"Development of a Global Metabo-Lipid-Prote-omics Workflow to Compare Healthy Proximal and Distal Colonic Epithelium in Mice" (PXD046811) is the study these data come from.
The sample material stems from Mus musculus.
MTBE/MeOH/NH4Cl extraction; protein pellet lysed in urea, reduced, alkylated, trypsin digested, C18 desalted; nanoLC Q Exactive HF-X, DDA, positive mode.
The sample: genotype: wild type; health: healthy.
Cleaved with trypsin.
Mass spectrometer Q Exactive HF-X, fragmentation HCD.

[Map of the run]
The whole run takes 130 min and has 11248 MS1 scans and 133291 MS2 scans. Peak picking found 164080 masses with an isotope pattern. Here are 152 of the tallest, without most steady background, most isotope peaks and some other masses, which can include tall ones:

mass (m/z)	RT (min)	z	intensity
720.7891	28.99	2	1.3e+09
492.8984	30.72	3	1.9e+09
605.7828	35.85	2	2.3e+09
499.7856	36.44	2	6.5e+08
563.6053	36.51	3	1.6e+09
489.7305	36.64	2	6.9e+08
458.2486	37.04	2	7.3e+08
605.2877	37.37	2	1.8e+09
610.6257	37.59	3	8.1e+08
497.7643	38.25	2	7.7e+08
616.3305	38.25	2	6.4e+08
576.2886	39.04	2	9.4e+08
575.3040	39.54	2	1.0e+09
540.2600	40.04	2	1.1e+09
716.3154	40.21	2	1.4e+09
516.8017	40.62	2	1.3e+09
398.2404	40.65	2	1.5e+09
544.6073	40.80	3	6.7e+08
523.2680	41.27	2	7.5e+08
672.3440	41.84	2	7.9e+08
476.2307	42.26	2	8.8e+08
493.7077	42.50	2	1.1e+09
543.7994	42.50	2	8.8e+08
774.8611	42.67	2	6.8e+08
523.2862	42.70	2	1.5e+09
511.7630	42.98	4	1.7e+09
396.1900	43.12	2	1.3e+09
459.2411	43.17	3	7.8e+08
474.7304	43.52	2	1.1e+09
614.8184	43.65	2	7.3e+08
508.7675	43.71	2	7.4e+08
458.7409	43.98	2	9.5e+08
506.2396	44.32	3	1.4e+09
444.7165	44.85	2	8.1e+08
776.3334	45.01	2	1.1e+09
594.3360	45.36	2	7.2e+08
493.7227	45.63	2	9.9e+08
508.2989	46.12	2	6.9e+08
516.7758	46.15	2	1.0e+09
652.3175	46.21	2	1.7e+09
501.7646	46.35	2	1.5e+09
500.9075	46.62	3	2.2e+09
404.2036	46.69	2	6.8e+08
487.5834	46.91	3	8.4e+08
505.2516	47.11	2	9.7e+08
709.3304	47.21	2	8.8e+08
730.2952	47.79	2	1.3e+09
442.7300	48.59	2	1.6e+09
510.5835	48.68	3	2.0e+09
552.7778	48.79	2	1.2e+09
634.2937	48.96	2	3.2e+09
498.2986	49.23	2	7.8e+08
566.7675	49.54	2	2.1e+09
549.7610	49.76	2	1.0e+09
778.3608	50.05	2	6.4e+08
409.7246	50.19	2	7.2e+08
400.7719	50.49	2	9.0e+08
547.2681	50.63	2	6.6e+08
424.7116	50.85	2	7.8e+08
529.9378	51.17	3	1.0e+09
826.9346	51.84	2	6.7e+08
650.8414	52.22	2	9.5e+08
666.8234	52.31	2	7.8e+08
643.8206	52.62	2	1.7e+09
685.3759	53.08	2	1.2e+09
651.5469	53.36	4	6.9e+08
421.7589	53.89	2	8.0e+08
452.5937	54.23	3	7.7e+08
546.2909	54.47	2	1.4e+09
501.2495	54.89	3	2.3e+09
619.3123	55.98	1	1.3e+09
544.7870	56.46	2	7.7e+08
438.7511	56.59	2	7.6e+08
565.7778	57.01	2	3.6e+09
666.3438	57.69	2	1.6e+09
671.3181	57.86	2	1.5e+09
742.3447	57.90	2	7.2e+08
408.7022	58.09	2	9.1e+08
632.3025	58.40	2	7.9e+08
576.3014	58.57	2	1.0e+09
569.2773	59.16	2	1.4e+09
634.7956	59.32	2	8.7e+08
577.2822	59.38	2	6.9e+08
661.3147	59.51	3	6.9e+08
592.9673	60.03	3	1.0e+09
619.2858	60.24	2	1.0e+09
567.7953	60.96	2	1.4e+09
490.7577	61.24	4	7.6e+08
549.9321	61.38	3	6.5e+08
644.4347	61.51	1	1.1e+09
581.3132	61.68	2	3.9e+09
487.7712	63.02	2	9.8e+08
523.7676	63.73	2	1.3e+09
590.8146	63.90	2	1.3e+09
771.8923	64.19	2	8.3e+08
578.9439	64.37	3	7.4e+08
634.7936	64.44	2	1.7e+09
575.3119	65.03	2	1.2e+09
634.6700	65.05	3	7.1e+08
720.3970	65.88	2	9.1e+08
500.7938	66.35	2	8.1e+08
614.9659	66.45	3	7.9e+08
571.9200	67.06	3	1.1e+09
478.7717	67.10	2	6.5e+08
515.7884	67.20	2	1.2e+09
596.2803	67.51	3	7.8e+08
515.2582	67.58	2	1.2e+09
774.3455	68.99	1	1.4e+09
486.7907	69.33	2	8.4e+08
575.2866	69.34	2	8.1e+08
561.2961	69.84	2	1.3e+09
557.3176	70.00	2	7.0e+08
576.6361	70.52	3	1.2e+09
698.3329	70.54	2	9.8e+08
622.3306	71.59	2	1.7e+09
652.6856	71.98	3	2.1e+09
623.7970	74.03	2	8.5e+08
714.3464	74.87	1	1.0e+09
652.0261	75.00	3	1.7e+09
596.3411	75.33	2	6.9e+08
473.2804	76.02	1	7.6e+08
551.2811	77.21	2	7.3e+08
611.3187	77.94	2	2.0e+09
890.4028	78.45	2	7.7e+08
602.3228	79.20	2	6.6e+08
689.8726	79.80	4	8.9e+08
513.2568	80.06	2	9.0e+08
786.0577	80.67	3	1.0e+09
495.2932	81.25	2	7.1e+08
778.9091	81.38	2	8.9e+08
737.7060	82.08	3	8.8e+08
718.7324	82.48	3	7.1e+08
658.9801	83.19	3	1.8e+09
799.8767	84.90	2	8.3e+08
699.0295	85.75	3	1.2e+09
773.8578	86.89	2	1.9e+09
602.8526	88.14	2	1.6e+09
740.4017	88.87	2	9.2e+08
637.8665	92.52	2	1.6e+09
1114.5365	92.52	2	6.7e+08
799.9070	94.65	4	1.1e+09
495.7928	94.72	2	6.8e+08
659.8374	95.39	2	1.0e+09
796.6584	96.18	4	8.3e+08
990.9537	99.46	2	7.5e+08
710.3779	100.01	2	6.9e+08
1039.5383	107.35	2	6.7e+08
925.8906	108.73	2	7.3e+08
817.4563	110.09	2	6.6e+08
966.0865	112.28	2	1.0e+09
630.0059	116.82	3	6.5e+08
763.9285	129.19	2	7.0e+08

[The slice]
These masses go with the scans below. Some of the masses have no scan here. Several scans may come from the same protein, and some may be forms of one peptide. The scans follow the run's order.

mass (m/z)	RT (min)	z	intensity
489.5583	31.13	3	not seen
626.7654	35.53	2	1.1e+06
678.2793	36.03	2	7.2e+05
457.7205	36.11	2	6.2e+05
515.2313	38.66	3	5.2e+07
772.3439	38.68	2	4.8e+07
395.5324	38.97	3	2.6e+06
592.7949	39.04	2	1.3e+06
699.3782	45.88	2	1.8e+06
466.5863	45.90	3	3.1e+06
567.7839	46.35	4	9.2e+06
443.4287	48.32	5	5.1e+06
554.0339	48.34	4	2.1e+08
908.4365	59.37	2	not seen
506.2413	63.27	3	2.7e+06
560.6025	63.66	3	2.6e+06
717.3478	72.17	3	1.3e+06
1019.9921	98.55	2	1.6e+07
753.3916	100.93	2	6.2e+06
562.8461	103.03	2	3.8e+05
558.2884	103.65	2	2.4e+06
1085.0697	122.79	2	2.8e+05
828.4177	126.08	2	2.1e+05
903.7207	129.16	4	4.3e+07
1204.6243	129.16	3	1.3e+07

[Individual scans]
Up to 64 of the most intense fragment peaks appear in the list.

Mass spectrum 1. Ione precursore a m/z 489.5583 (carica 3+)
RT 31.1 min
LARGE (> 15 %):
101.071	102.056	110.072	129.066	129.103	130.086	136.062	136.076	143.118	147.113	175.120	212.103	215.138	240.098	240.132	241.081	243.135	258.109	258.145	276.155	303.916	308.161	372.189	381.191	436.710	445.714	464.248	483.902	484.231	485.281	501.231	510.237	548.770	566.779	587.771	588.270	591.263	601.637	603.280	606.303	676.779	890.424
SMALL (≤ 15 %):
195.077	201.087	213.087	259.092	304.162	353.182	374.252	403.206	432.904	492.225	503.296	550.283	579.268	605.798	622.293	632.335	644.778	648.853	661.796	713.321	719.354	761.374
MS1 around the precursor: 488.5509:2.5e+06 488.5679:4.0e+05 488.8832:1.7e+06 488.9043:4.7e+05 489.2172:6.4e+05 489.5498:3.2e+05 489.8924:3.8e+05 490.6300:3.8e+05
Fragment assignments:
y1 +R 175.120
y3 +AK 374.252
y4 +E 503.296
y5 +E 632.335
y6 +E 761.374
y6(2+) 381.191
y7 +E 890.424
y7(2+) 445.714
y8(2+) +E 510.237
y4-H2O 485.281
y5-NH3(2+) 308.161
y6-H2O(2+) 372.189
y7-H2O(2+) 436.710
y8-H2O(2+) 501.231
y10-NH3(2+) 622.293
imm(Q) 101.071
imm(E) 102.056
Possible sequences:
1. GM[Oxidation]LQEEEEEAKR picked at isotope +2: weak
2. GM[Oxidation]LQ[Deamidated]EEEEEAKR picked at isotope +1: very weak
Deamidation and a 13C precursor both add about 1 Da.
From: Capping protein-inhibiting regulator of actin dynamics (Cracd, Q5PR69)

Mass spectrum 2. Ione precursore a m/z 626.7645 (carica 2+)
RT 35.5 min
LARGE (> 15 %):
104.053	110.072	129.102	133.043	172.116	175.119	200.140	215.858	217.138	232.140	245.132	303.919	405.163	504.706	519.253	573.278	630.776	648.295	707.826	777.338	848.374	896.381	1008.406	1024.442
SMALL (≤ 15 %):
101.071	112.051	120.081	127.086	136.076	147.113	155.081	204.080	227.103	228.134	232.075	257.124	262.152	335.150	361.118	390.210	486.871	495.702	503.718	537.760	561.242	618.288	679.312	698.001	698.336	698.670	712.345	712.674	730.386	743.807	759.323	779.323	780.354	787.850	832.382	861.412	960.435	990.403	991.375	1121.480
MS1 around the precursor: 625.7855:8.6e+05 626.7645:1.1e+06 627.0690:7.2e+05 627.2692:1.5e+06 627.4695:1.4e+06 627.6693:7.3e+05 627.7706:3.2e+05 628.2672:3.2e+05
Fragment assignments:
y1 +R 175.119
y2 +S 262.152
y3 +Q 390.210
y4 +E 519.253
y5 +E 648.295
y6 +E 777.338
y7 +A 848.374
y8 +C[Carbamidomethyl] 1008.406
y8(2+) 504.706
y9 +L 1121.480
b2 +ML 245.132
b3 +C[Carbamidomethyl] 405.163
y6-H2O 759.323
y8-H2O 990.403
y8-H2O(2+) 495.702
a2 217.138
int. C[Carbamidomethyl]A-CO 204.080
int. C[Carbamidomethyl]A 232.075
int. C[Carbamidomethyl]AE 361.118
imm(Q) 101.071
imm(M) 104.053
imm(C(cam)) 133.043
Possible sequences:
1. MLC[Carbamidomethyl]AEEEQSR: strong
From: Growth factor receptor-bound protein 14 (Grb14, Q9JLM9)

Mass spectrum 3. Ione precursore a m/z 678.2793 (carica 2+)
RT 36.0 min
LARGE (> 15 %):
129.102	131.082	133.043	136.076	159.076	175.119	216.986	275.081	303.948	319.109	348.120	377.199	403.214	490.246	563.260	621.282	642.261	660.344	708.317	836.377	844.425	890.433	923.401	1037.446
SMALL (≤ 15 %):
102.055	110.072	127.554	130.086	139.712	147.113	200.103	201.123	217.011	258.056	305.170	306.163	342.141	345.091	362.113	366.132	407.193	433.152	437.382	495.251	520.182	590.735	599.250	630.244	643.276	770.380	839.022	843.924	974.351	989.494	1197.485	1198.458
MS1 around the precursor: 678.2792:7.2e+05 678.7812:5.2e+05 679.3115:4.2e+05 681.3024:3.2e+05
Fragment assignments:
y1 +R 175.119
y2 +M 306.163
y3 +P 403.214
y4 +S 490.246
y5 +M 621.282
y6 +S 708.317
y7 +Q 836.377
y8 +S 923.401
y9 +N 1037.446
y10 +C[Carbamidomethyl] 1197.485
y10(2+) 599.250
b2 +SA 159.076
b3 +C[Carbamidomethyl] 319.109
b4 +N 433.152
b5 +S 520.182
y10-NH3(2+) 590.735
a2 131.082
int. C[Carbamidomethyl]N 275.081
int. C[Carbamidomethyl]NS 362.113
imm(C(cam)) 133.043
Possible sequences:
1. SAC[Carbamidomethyl]NSQSMSPMR: very strong
From: Growth factor receptor-bound protein 14 (Grb14, Q9JLM9)

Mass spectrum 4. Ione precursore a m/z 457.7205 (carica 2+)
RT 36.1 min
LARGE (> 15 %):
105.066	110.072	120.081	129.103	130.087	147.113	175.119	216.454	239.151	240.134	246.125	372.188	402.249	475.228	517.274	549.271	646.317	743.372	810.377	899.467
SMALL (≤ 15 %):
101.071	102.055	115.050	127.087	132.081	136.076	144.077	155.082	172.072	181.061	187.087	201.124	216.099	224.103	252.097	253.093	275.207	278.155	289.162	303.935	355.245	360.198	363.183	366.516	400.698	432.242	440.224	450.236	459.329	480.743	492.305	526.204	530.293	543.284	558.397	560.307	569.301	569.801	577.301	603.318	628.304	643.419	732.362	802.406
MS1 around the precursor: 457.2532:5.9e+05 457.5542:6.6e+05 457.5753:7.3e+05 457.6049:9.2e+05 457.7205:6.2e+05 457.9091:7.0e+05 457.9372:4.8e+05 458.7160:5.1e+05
Fragment assignments:
y1 +R 175.119
y2 +N 289.162
y3 +L 402.249
y4 +D 517.274
y5 +E 646.317
y6 +P 743.372
y6(2+) 372.188
y7(2+) +G 400.698
b2 +NG 172.072
y5-H2O 628.304
y6-H2O(2+) 363.183
b3-NH3 252.097
a2 144.077
imm(E) 102.055
Possible sequences:
1. NGPEDLNR: very strong
From: Destrin (Dstn, Q9R0P5)

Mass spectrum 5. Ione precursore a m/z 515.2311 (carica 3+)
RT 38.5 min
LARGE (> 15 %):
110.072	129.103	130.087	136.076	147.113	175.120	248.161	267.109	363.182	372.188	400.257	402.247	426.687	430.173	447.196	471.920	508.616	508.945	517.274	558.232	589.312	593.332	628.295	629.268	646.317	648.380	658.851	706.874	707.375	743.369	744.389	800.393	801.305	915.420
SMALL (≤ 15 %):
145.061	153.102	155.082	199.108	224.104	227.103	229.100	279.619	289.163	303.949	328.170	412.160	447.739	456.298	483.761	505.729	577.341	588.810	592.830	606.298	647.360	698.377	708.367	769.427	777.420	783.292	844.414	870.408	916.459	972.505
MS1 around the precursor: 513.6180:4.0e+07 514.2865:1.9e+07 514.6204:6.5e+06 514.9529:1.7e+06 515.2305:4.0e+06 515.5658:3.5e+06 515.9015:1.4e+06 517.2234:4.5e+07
Compared with scan 4, the neutral mass is about 629.25 Da heavier. Recurring here: that scan's y1, y2, y3, y4, y5, y6 and y6(2+).
Fragment assignments:
y1 +R 175.120
y2 +N 289.163
y3 +L 402.247
y4 +D 517.274
y5 +E 646.317
y6 +P 743.369
y6(2+) 372.188
y7 +G 800.393
y8 +N[Deamidated] 915.420
b2 +HE 267.109
b3 +Y 430.173
b4 +Q 558.232
b4(2+) 279.619
b5 +A 629.268
y6-H2O(2+) 363.182
b3-H2O 412.160
int. GP 155.082
int. PE-CO 199.108
int. PE 227.103
imm(H) 110.072
imm(Y) 136.076
Possible sequences:
1. HEYQAN[Deamidated]GPEDLNR: very strong
From: Destrin (Dstn, Q9R0P5)

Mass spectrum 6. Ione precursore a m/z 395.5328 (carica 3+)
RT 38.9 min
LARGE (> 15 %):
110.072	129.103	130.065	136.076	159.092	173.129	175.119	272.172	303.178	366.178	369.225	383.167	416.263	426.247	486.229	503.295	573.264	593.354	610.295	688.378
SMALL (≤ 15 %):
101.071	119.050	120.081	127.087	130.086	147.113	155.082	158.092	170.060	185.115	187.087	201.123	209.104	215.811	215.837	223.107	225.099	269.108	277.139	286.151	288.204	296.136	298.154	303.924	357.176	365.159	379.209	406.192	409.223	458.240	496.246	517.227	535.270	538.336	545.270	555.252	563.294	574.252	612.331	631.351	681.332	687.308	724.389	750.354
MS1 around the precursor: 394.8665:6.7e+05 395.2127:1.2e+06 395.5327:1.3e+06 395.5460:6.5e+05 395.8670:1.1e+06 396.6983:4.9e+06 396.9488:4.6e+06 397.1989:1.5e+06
Fragment assignments:
y1 +R 175.119
y2 +P 272.172
y3 +P 369.225
y3(2+) 185.115
y4 +G 426.247
y5 +W 612.331
b4 486.229
b5 +S 573.264
y1-NH3 158.092
y4-NH3 409.223
y5-NH3(2+) 298.154
y7-NH3(2+) 406.192
b5-H2O 555.252
a4 458.240
a5 545.270
imm(W) 159.092
Possible sequences:
1. AREESWGPPR: very strong
From: Eukaryotic translation initiation factor 3 subunit A (Eif3a, P23116)
Probable second peptide in the scan: HSSALGGASLGAR, charge 3, m/z 395.21; its peaks: b2 225.099, y3 303.178, b4 383.167, y4 416.263, y5 503.295, b7 610.295, y7 631.351, b8 681.332, y8 688.378

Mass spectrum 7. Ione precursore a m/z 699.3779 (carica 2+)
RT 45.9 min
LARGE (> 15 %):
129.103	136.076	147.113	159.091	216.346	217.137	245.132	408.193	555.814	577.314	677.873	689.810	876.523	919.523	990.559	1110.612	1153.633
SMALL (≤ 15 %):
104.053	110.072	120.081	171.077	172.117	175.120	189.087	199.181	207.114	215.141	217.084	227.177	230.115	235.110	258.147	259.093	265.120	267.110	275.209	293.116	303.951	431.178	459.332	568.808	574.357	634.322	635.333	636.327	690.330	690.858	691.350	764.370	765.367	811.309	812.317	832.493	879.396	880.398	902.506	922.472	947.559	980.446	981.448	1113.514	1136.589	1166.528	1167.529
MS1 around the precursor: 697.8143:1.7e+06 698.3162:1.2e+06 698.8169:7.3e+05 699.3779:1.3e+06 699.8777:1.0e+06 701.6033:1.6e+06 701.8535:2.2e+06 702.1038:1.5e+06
Fragment assignments:
y1 +K 147.113
y2 +K 275.209
y4 +AI 459.332
y5 +D 574.357
y7 +SK[Carbamyl] 832.493
y8 +S 919.523
y9 +A 990.559
y10 +Y 1153.633
y10(2+) 577.314
b2 +MI 245.132
b3 +Y 408.193
y1-H2O 129.103
y8-NH3 902.506
y10-NH3 1136.589
y10-NH3(2+) 568.808
a2 217.137
parent-NH3(2+) 690.858
int. YA-CO 207.114
int. YA 235.110
imm(M) 104.053
imm(Y) 136.076
Possible sequences:
1. MIYASSK[Carbamyl]DAIKK: strong
From: Destrin (Dstn, Q9R0P5) (or a close relative)

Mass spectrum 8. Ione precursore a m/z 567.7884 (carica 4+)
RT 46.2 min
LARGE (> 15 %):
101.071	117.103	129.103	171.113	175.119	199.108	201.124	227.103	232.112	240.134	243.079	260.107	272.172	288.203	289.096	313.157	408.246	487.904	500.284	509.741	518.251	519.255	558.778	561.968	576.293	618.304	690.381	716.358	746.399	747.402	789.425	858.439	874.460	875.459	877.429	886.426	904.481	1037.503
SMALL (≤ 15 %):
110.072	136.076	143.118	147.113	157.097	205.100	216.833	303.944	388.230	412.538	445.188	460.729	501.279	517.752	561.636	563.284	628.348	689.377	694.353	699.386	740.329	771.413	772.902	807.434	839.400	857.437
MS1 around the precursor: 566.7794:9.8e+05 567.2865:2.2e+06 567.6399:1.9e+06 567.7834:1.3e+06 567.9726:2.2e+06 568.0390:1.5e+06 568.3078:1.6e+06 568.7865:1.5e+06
Fragment assignments:
y1 +R 175.119
y2 +P 272.172
y5(2+) +SHE 313.157
y6 +D 740.329
y7 +V 839.400
y9 +PT 1037.503
y9(2+) 519.255
y11(2+) +PT 618.304
y11(3+) 412.538
y13(3+) +PE 487.904
b6 694.353
b7 +I 807.434
b8 +P 904.481
b7-H2O 789.425
a2 201.124
parent-H2O(4+) 563.284
imm(H) 110.072
Possible sequences:
1. EVEHAKIPEPTPTVDSHEPR: very strong
From: Jupiter microtubule associated homolog 2 (Jpt2, Q6PGH2)
Probable second peptide in the scan: VC[Carbamidomethyl]QGIGMVNR, charge 2, m/z 567.28; its peaks: b2 260.107, y3 388.230, b4 445.188, y5 576.293, y6 689.377, y7 746.399, y8 874.460

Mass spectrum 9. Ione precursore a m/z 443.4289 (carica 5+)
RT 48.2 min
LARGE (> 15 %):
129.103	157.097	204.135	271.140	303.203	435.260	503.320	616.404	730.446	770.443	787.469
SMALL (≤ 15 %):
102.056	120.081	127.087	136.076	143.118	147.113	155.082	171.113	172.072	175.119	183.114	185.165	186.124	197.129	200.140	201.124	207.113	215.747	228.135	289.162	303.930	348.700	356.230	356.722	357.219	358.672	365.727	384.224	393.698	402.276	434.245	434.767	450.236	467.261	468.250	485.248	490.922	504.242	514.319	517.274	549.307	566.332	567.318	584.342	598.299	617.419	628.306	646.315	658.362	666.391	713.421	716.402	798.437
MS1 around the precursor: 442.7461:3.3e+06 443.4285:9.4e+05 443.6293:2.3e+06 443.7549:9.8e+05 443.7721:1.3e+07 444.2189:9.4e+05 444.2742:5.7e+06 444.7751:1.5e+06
Compared with scan 4, this peptide measures about 1298.68 Da heavier. The peaks in common include that scan's y1, y2, y4 and y5.
Fragment assignments:
y1 +R 175.119
y2 +N 289.162
y4 +DL 517.274
y5 +E 646.315
b13(3+) 490.922
y5-H2O 628.306
b4-NH3(2+) 207.113
imm(E) 102.056
imm(F) 120.081
imm(Y) 136.076
Possible sequences:
1. KFPGIKHEYQANGPEDLNR: strong
From: Destrin (Dstn, Q9R0P5)
Probable second peptide in the scan: VGNLTVVGK, charge 2, m/z 443.77; its peaks: y1 147.113, b2 157.097, y2 204.135, b3 271.140, y3 303.203, b4 384.224, y5 503.320, b6 584.342, y6 616.404, y7 730.446, y8 787.469

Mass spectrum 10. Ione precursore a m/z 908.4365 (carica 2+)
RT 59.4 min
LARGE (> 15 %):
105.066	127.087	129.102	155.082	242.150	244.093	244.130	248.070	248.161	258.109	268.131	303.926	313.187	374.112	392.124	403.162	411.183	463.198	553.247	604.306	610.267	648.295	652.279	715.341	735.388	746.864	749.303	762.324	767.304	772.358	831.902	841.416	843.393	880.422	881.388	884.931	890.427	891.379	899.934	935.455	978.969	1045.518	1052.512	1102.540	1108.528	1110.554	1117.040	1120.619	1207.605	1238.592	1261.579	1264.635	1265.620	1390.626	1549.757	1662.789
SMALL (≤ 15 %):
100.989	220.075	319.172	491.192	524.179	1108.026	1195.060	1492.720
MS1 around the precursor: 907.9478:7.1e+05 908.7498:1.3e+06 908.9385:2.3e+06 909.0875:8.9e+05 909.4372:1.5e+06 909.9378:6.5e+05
Fragment assignments:
y11 1261.579
y12 +E 1390.626
b2 +LQ 242.150
b3 +A 313.187
y7-H2O 841.416
y15-NH3(2+) 843.393
parent-NH3(2+) 899.934
Possible sequences:
1. LQALEGEN[Deamidated]TEAQELNR: very weak
2. LQALEGENTEAQELN[Deamidated]R: very weak
The site of the modification is ambiguous.
From: FYVE and coiled-coil domain-containing protein 1 (Fyco1, Q8VDC1), if the peptide is right

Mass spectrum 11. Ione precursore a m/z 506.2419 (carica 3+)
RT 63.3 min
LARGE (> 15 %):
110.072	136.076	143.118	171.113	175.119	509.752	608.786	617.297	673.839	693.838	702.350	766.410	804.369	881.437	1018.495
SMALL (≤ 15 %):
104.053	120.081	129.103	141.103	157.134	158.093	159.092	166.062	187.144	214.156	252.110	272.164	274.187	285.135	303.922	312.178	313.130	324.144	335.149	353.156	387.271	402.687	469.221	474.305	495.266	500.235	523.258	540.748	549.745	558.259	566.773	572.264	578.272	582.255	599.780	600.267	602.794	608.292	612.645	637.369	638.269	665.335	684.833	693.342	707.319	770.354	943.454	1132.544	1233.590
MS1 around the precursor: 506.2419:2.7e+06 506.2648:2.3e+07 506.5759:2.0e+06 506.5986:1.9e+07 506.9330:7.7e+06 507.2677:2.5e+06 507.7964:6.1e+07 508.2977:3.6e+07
Fragment assignments:
y1 +R 175.119
y2 +C[Carbamidomethyl] 335.149
y4 +KD 578.272
y5 +E 707.319
y6 +P 804.369
y6(2+) 402.687
y10(2+) 602.794
b1 +[Formyl]-H 166.062
b2 +F 313.130
b4 +VG 469.221
b5 +M 600.267
y1-NH3 158.093
b5-H2O 582.255
a2 285.135
a5 572.264
parent-H2O(3+) 500.235
imm(M) 104.053
imm(H) 110.072
imm(F) 120.081
Possible sequences:
1. [Formyl]-HFVGMLPEKDC[Carbamidomethyl]R: strong
From: Destrin (Dstn, Q9R0P5)

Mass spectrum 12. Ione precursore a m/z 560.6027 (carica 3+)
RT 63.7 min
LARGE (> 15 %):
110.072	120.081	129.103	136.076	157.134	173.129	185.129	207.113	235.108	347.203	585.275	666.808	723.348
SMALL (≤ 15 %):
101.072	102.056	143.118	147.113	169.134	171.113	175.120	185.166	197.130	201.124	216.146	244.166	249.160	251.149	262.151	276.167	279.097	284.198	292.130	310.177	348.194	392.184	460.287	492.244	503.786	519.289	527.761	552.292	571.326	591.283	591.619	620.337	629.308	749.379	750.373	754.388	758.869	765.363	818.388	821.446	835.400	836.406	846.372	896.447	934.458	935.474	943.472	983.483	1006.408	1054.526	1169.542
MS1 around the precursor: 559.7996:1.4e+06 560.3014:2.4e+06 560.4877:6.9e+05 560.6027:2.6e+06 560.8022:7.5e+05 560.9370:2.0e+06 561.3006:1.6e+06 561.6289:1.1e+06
Fragment assignments:
y1 +R 175.120
y2 +S 262.151
y4 +KE 519.289
y5 +T 620.337
y6 +E 749.379
y7 +F 896.447
y8 +S 983.483
y8(2+) 492.244
y9 +A 1054.526
y9(2+) 527.761
y10 +D 1169.542
y10(2+) 585.275
y11(2+) +Y 666.808
y12(2+) +L 723.348
y13(2+) +A 758.869
b2 +YA 235.108
b3 +L 348.194
a2 207.113
int. AL-CO 157.134
int. AL 185.129
int. YD 279.097
int. LYD 392.184
imm(E) 102.056
imm(F) 120.081
imm(Y) 136.076
Possible sequences:
1. YALYDASFETKESR: very strong
From: Destrin (Dstn, Q9R0P5)

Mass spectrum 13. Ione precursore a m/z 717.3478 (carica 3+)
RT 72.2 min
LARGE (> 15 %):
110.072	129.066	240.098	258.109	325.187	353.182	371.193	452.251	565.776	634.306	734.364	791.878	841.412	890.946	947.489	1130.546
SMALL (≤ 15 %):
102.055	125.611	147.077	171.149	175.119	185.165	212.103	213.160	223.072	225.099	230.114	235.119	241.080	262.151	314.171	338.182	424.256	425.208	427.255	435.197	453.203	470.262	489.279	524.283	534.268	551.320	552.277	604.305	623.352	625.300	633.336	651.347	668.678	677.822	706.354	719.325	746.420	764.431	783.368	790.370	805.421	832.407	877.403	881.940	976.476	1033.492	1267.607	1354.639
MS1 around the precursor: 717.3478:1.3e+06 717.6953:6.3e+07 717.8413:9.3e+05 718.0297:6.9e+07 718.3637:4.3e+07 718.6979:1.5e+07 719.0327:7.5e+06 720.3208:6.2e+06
Fragment assignments: no assignments
Possible sequences: unassigned

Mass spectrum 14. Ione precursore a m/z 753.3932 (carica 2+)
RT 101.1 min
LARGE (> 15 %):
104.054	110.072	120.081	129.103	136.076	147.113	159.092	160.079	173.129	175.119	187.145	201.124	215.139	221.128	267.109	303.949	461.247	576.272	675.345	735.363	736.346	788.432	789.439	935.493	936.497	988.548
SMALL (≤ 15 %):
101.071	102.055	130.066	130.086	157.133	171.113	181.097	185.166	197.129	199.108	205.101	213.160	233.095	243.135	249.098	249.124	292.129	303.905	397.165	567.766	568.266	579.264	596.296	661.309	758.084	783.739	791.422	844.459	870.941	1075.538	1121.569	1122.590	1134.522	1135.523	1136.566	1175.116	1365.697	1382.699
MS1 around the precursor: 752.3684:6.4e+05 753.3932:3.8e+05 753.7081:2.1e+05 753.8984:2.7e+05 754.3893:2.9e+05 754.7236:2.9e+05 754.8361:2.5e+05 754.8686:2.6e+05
Fragment assignments: no assignments
Possible sequences: no reliable match

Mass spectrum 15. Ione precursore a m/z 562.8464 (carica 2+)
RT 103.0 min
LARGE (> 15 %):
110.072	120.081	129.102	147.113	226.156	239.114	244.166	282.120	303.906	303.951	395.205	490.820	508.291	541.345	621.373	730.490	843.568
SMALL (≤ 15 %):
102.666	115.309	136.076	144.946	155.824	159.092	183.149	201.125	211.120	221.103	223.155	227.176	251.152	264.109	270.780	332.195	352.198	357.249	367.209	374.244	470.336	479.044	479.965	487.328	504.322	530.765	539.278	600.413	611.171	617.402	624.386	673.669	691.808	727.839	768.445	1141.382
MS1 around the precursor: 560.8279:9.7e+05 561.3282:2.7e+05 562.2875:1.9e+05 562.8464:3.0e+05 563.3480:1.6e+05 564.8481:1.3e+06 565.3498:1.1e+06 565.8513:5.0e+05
Fragment assignments:
y1 +K 147.113
y2 +P 244.166
y3 +L 357.249
b2 +LL 227.176
b7 768.445
y1-H2O 129.102
y2-H2O 226.156
imm(W) 159.092
Possible sequences:
1. LLLANWGLPK: moderate
From: DNA polymerase theta (Polq, Q8CGS6), if the peptide is right

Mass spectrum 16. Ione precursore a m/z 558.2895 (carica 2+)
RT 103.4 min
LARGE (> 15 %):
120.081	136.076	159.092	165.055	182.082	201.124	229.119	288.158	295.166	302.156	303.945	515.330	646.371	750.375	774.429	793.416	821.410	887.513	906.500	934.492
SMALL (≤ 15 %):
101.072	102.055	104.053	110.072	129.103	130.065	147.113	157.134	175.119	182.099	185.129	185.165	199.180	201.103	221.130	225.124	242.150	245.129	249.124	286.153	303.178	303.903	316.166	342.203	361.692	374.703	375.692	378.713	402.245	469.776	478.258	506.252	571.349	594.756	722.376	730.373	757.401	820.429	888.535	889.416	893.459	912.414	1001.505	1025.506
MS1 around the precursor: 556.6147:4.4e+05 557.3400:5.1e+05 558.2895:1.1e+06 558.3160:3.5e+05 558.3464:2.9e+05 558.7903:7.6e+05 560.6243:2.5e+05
Fragment assignments:
y1 +Y 182.082
y2 +L 295.166
b3 +RYW 506.252
b4(2+) +P 302.156
b5 +F 750.375
b5(2+) 375.692
b6 +A 821.410
b7 +L 934.492
a3 478.258
a5 722.376
a6 793.416
a7 906.500
int. PFA 316.166
imm(F) 120.081
imm(Y) 136.076
imm(W) 159.092
Possible sequences:
1. RYWPFALY: very strong
From: Keratin-associated protein 8-1 (Krtap8-1, O08633) (or a close relative), a common contaminant
Probable second peptide in the scan: DLIQMLVQR, charge 2, m/z 558.31; its peaks: y1 175.119, b2 229.119, y2 303.178, b3 342.203, y3 402.245, y4 515.330, y5 646.371, y6 774.429, y7 887.513

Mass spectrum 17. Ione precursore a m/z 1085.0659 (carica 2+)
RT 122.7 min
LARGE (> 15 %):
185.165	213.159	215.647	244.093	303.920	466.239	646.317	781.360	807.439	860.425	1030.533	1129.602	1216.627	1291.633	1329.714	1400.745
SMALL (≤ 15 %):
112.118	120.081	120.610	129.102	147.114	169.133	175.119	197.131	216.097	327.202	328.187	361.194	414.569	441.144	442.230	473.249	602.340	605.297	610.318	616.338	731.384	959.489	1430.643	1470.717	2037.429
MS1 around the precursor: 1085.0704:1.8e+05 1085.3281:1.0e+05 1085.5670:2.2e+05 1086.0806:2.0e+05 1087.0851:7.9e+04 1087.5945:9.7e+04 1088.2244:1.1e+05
Fragment assignments:
y1 +R 175.119
y2 +W 361.194
y5 +GLA 602.340
y6 +E 731.384
y7 +E 860.425
y8 +V 959.489
y9 +A 1030.533
y10 +V 1129.602
y11 +S 1216.627
y12 +L 1329.714
y13 +A 1400.745
b2 +VI 213.159
b3 +D 328.187
b4 +N 442.230
a2 185.165
Possible sequences:
1. VIDNPTEALSVAVEEGLAWR: very strong
From: Growth factor receptor-bound protein 14 (Grb14, Q9JLM9)

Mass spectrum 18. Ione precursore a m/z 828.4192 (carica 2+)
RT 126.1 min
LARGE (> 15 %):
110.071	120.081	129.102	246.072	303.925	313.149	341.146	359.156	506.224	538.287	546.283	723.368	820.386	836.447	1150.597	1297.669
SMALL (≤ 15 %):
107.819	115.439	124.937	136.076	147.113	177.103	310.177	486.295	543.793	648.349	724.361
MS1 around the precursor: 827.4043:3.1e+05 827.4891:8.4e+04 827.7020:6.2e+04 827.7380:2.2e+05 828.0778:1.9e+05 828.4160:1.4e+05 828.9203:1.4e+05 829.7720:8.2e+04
Fragment assignments:
y1 +K 147.113
y2 +Y 310.177
y4 +LD 538.287
y6 +GQ 723.368
y7 +I 836.447
y10 +SNL 1150.597
y11 +F 1297.669
b2 +[Carbamyl]-DS 246.072
b3 +I 359.156
b4 +F 506.224
b7 +SNL 820.386
y1-H2O 129.102
b3-H2O 341.146
imm(F) 120.081
imm(Y) 136.076
Possible sequences:
1. [Carbamyl]-DSIFSNLIGQLDYK: strong
From: Trifunctional enzyme subunit alpha, mitochondrial (Hadha, Q8BMS1)

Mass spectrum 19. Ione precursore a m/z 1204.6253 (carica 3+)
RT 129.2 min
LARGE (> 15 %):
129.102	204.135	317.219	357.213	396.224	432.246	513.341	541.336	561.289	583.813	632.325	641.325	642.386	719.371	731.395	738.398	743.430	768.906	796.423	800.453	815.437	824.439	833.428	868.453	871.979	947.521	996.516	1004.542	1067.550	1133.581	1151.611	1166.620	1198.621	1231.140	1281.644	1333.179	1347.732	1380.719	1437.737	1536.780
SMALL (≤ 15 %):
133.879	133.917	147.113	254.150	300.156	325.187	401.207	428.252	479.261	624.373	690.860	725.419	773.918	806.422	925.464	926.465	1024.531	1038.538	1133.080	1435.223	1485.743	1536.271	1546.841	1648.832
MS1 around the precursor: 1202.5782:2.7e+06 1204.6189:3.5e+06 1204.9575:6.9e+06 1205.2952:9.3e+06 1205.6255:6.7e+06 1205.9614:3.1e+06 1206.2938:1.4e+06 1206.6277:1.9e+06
Fragment assignments:
y1 +K 147.113
y2 +G 204.135
y3 +L 317.219
y4 +D 432.246
y5 +E 561.289
y6 +A 632.325
y7 +V 731.395
y8 +H 868.453
y9 +Q 996.516
y10 +A 1067.550
y11 +V 1166.620
y11(2+) 583.813
y12 +D 1281.644
y12(2+) 641.325
y13 +V 1380.719
y13(2+) 690.860
y14 +G 1437.737
y14(2+) 719.371
y15(2+) +V 768.906
y16(2+) +E 833.428
y18(2+) +AD 926.465
y23(2+) 1133.080
y25(2+) +PV 1231.140
y27(2+) +GF 1333.179
y29(2+) +GF 1435.223
y30(2+) +T 1485.743
y31(2+) +T 1536.271
b3 +KLD 357.213
b4 +A 428.252
b5 +L 541.336
b6 +T 642.386
b7 +T 743.430
b8 +G 800.453
b9 +F 947.521
b10 +G 1004.542
b11 +F 1151.611
b13 +PV 1347.732
b15(2+) +GA 738.398
b16 +A 1546.841
b16(2+) 773.918
b17(2+) +T 824.439
b21(2+) 1038.538
y1-H2O 129.102
y16-NH3 1648.832
b6-H2O 624.373
b7-H2O 725.419
b17-H2O(2+) 815.437
b18-H2O(2+) 871.979
a5 513.341
parent-H2O(3+) 1198.621
int. PVG 254.150
int. LDA 300.156
int. PVGA 325.187
int. PVGAA 396.224
int. DALT 401.207
y23(2+) iso1 1133.581
y31(2+) iso1 1536.780
Possible sequences:
1. KLDALTTGFGFPVGAATLADEVGVDVAQHVAEDLGK: very strong
From: Trifunctional enzyme subunit alpha, mitochondrial (Hadha, Q8BMS1)

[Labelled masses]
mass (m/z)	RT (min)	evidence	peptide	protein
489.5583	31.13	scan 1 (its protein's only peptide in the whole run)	GM[Oxidation]LQEEEEEAKR picked at isotope +2 (uncertain)	Cracd (rests on one peptide)
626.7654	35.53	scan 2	MLC[Carbamidomethyl]AEEEQSR	Grb14
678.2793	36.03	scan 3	SAC[Carbamidomethyl]NSQSMSPMR	Grb14
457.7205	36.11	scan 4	NGPEDLNR	Dstn
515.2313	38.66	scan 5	HEYQAN[Deamidated]GPEDLNR	Dstn
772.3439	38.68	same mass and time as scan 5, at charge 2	HEYQAN[Deamidated]GPEDLNR	Dstn
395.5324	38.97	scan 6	AREESWGPPR	Eif3a
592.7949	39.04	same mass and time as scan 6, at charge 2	AREESWGPPR	Eif3a
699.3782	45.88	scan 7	MIYASSK[Carbamyl]DAIKK	Dstn (or a close relative)
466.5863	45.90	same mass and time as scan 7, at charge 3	MIYASSK[Carbamyl]DAIKK	Dstn (or a close relative)
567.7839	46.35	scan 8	EVEHAKIPEPTPTVDSHEPR	Jpt2
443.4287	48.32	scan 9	KFPGIKHEYQANGPEDLNR	Dstn
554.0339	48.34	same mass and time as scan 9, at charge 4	KFPGIKHEYQANGPEDLNR	Dstn
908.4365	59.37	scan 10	LQALEGEN[Deamidated]TEAQELNR (only a guess)	Fyco1, if the peptide is right
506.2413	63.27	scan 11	[Formyl]-HFVGMLPEKDC[Carbamidomethyl]R	Dstn
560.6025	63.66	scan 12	YALYDASFETKESR	Dstn
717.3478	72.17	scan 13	unknown	-
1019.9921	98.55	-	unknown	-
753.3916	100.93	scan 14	unknown	-
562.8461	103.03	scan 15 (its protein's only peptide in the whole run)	LLLANWGLPK (uncertain)	Polq, if the peptide is right (rests on one peptide)
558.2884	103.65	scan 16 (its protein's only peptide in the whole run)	RYWPFALY	Krtap8-1 (or a close relative), a contaminant (rests on one peptide)
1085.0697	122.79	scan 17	VIDNPTEALSVAVEEGLAWR	Grb14
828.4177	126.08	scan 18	[Carbamyl]-DSIFSNLIGQLDYK	Hadha
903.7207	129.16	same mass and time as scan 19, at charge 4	KLDALTTGFGFPVGAATLADEVGVDVAQHVAEDLGK	Hadha
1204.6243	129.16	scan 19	KLDALTTGFGFPVGAATLADEVGVDVAQHVAEDLGK	Hadha

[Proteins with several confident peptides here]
- Scans 2, 3 and 17: 3 peptides of Growth factor receptor-bound protein 14 (Grb14, Q9JLM9). These scans cover residues 319-328, 356-367 and 386-405 of its 538 residues.
- Scans 4, 5, 7, 9, 11 and 12: 6 peptides of Destrin (Dstn, Q9R0P5). These scans cover residues 70-95 and 115-145 of its 165 residues. 1 of the peptides could also come from a close relative.
- Scans 18 and 19: 2 peptides of Trifunctional enzyme subunit alpha, mitochondrial (Hadha, Q8BMS1). These scans cover residues 423-436 and 570-605 of its 763 residues.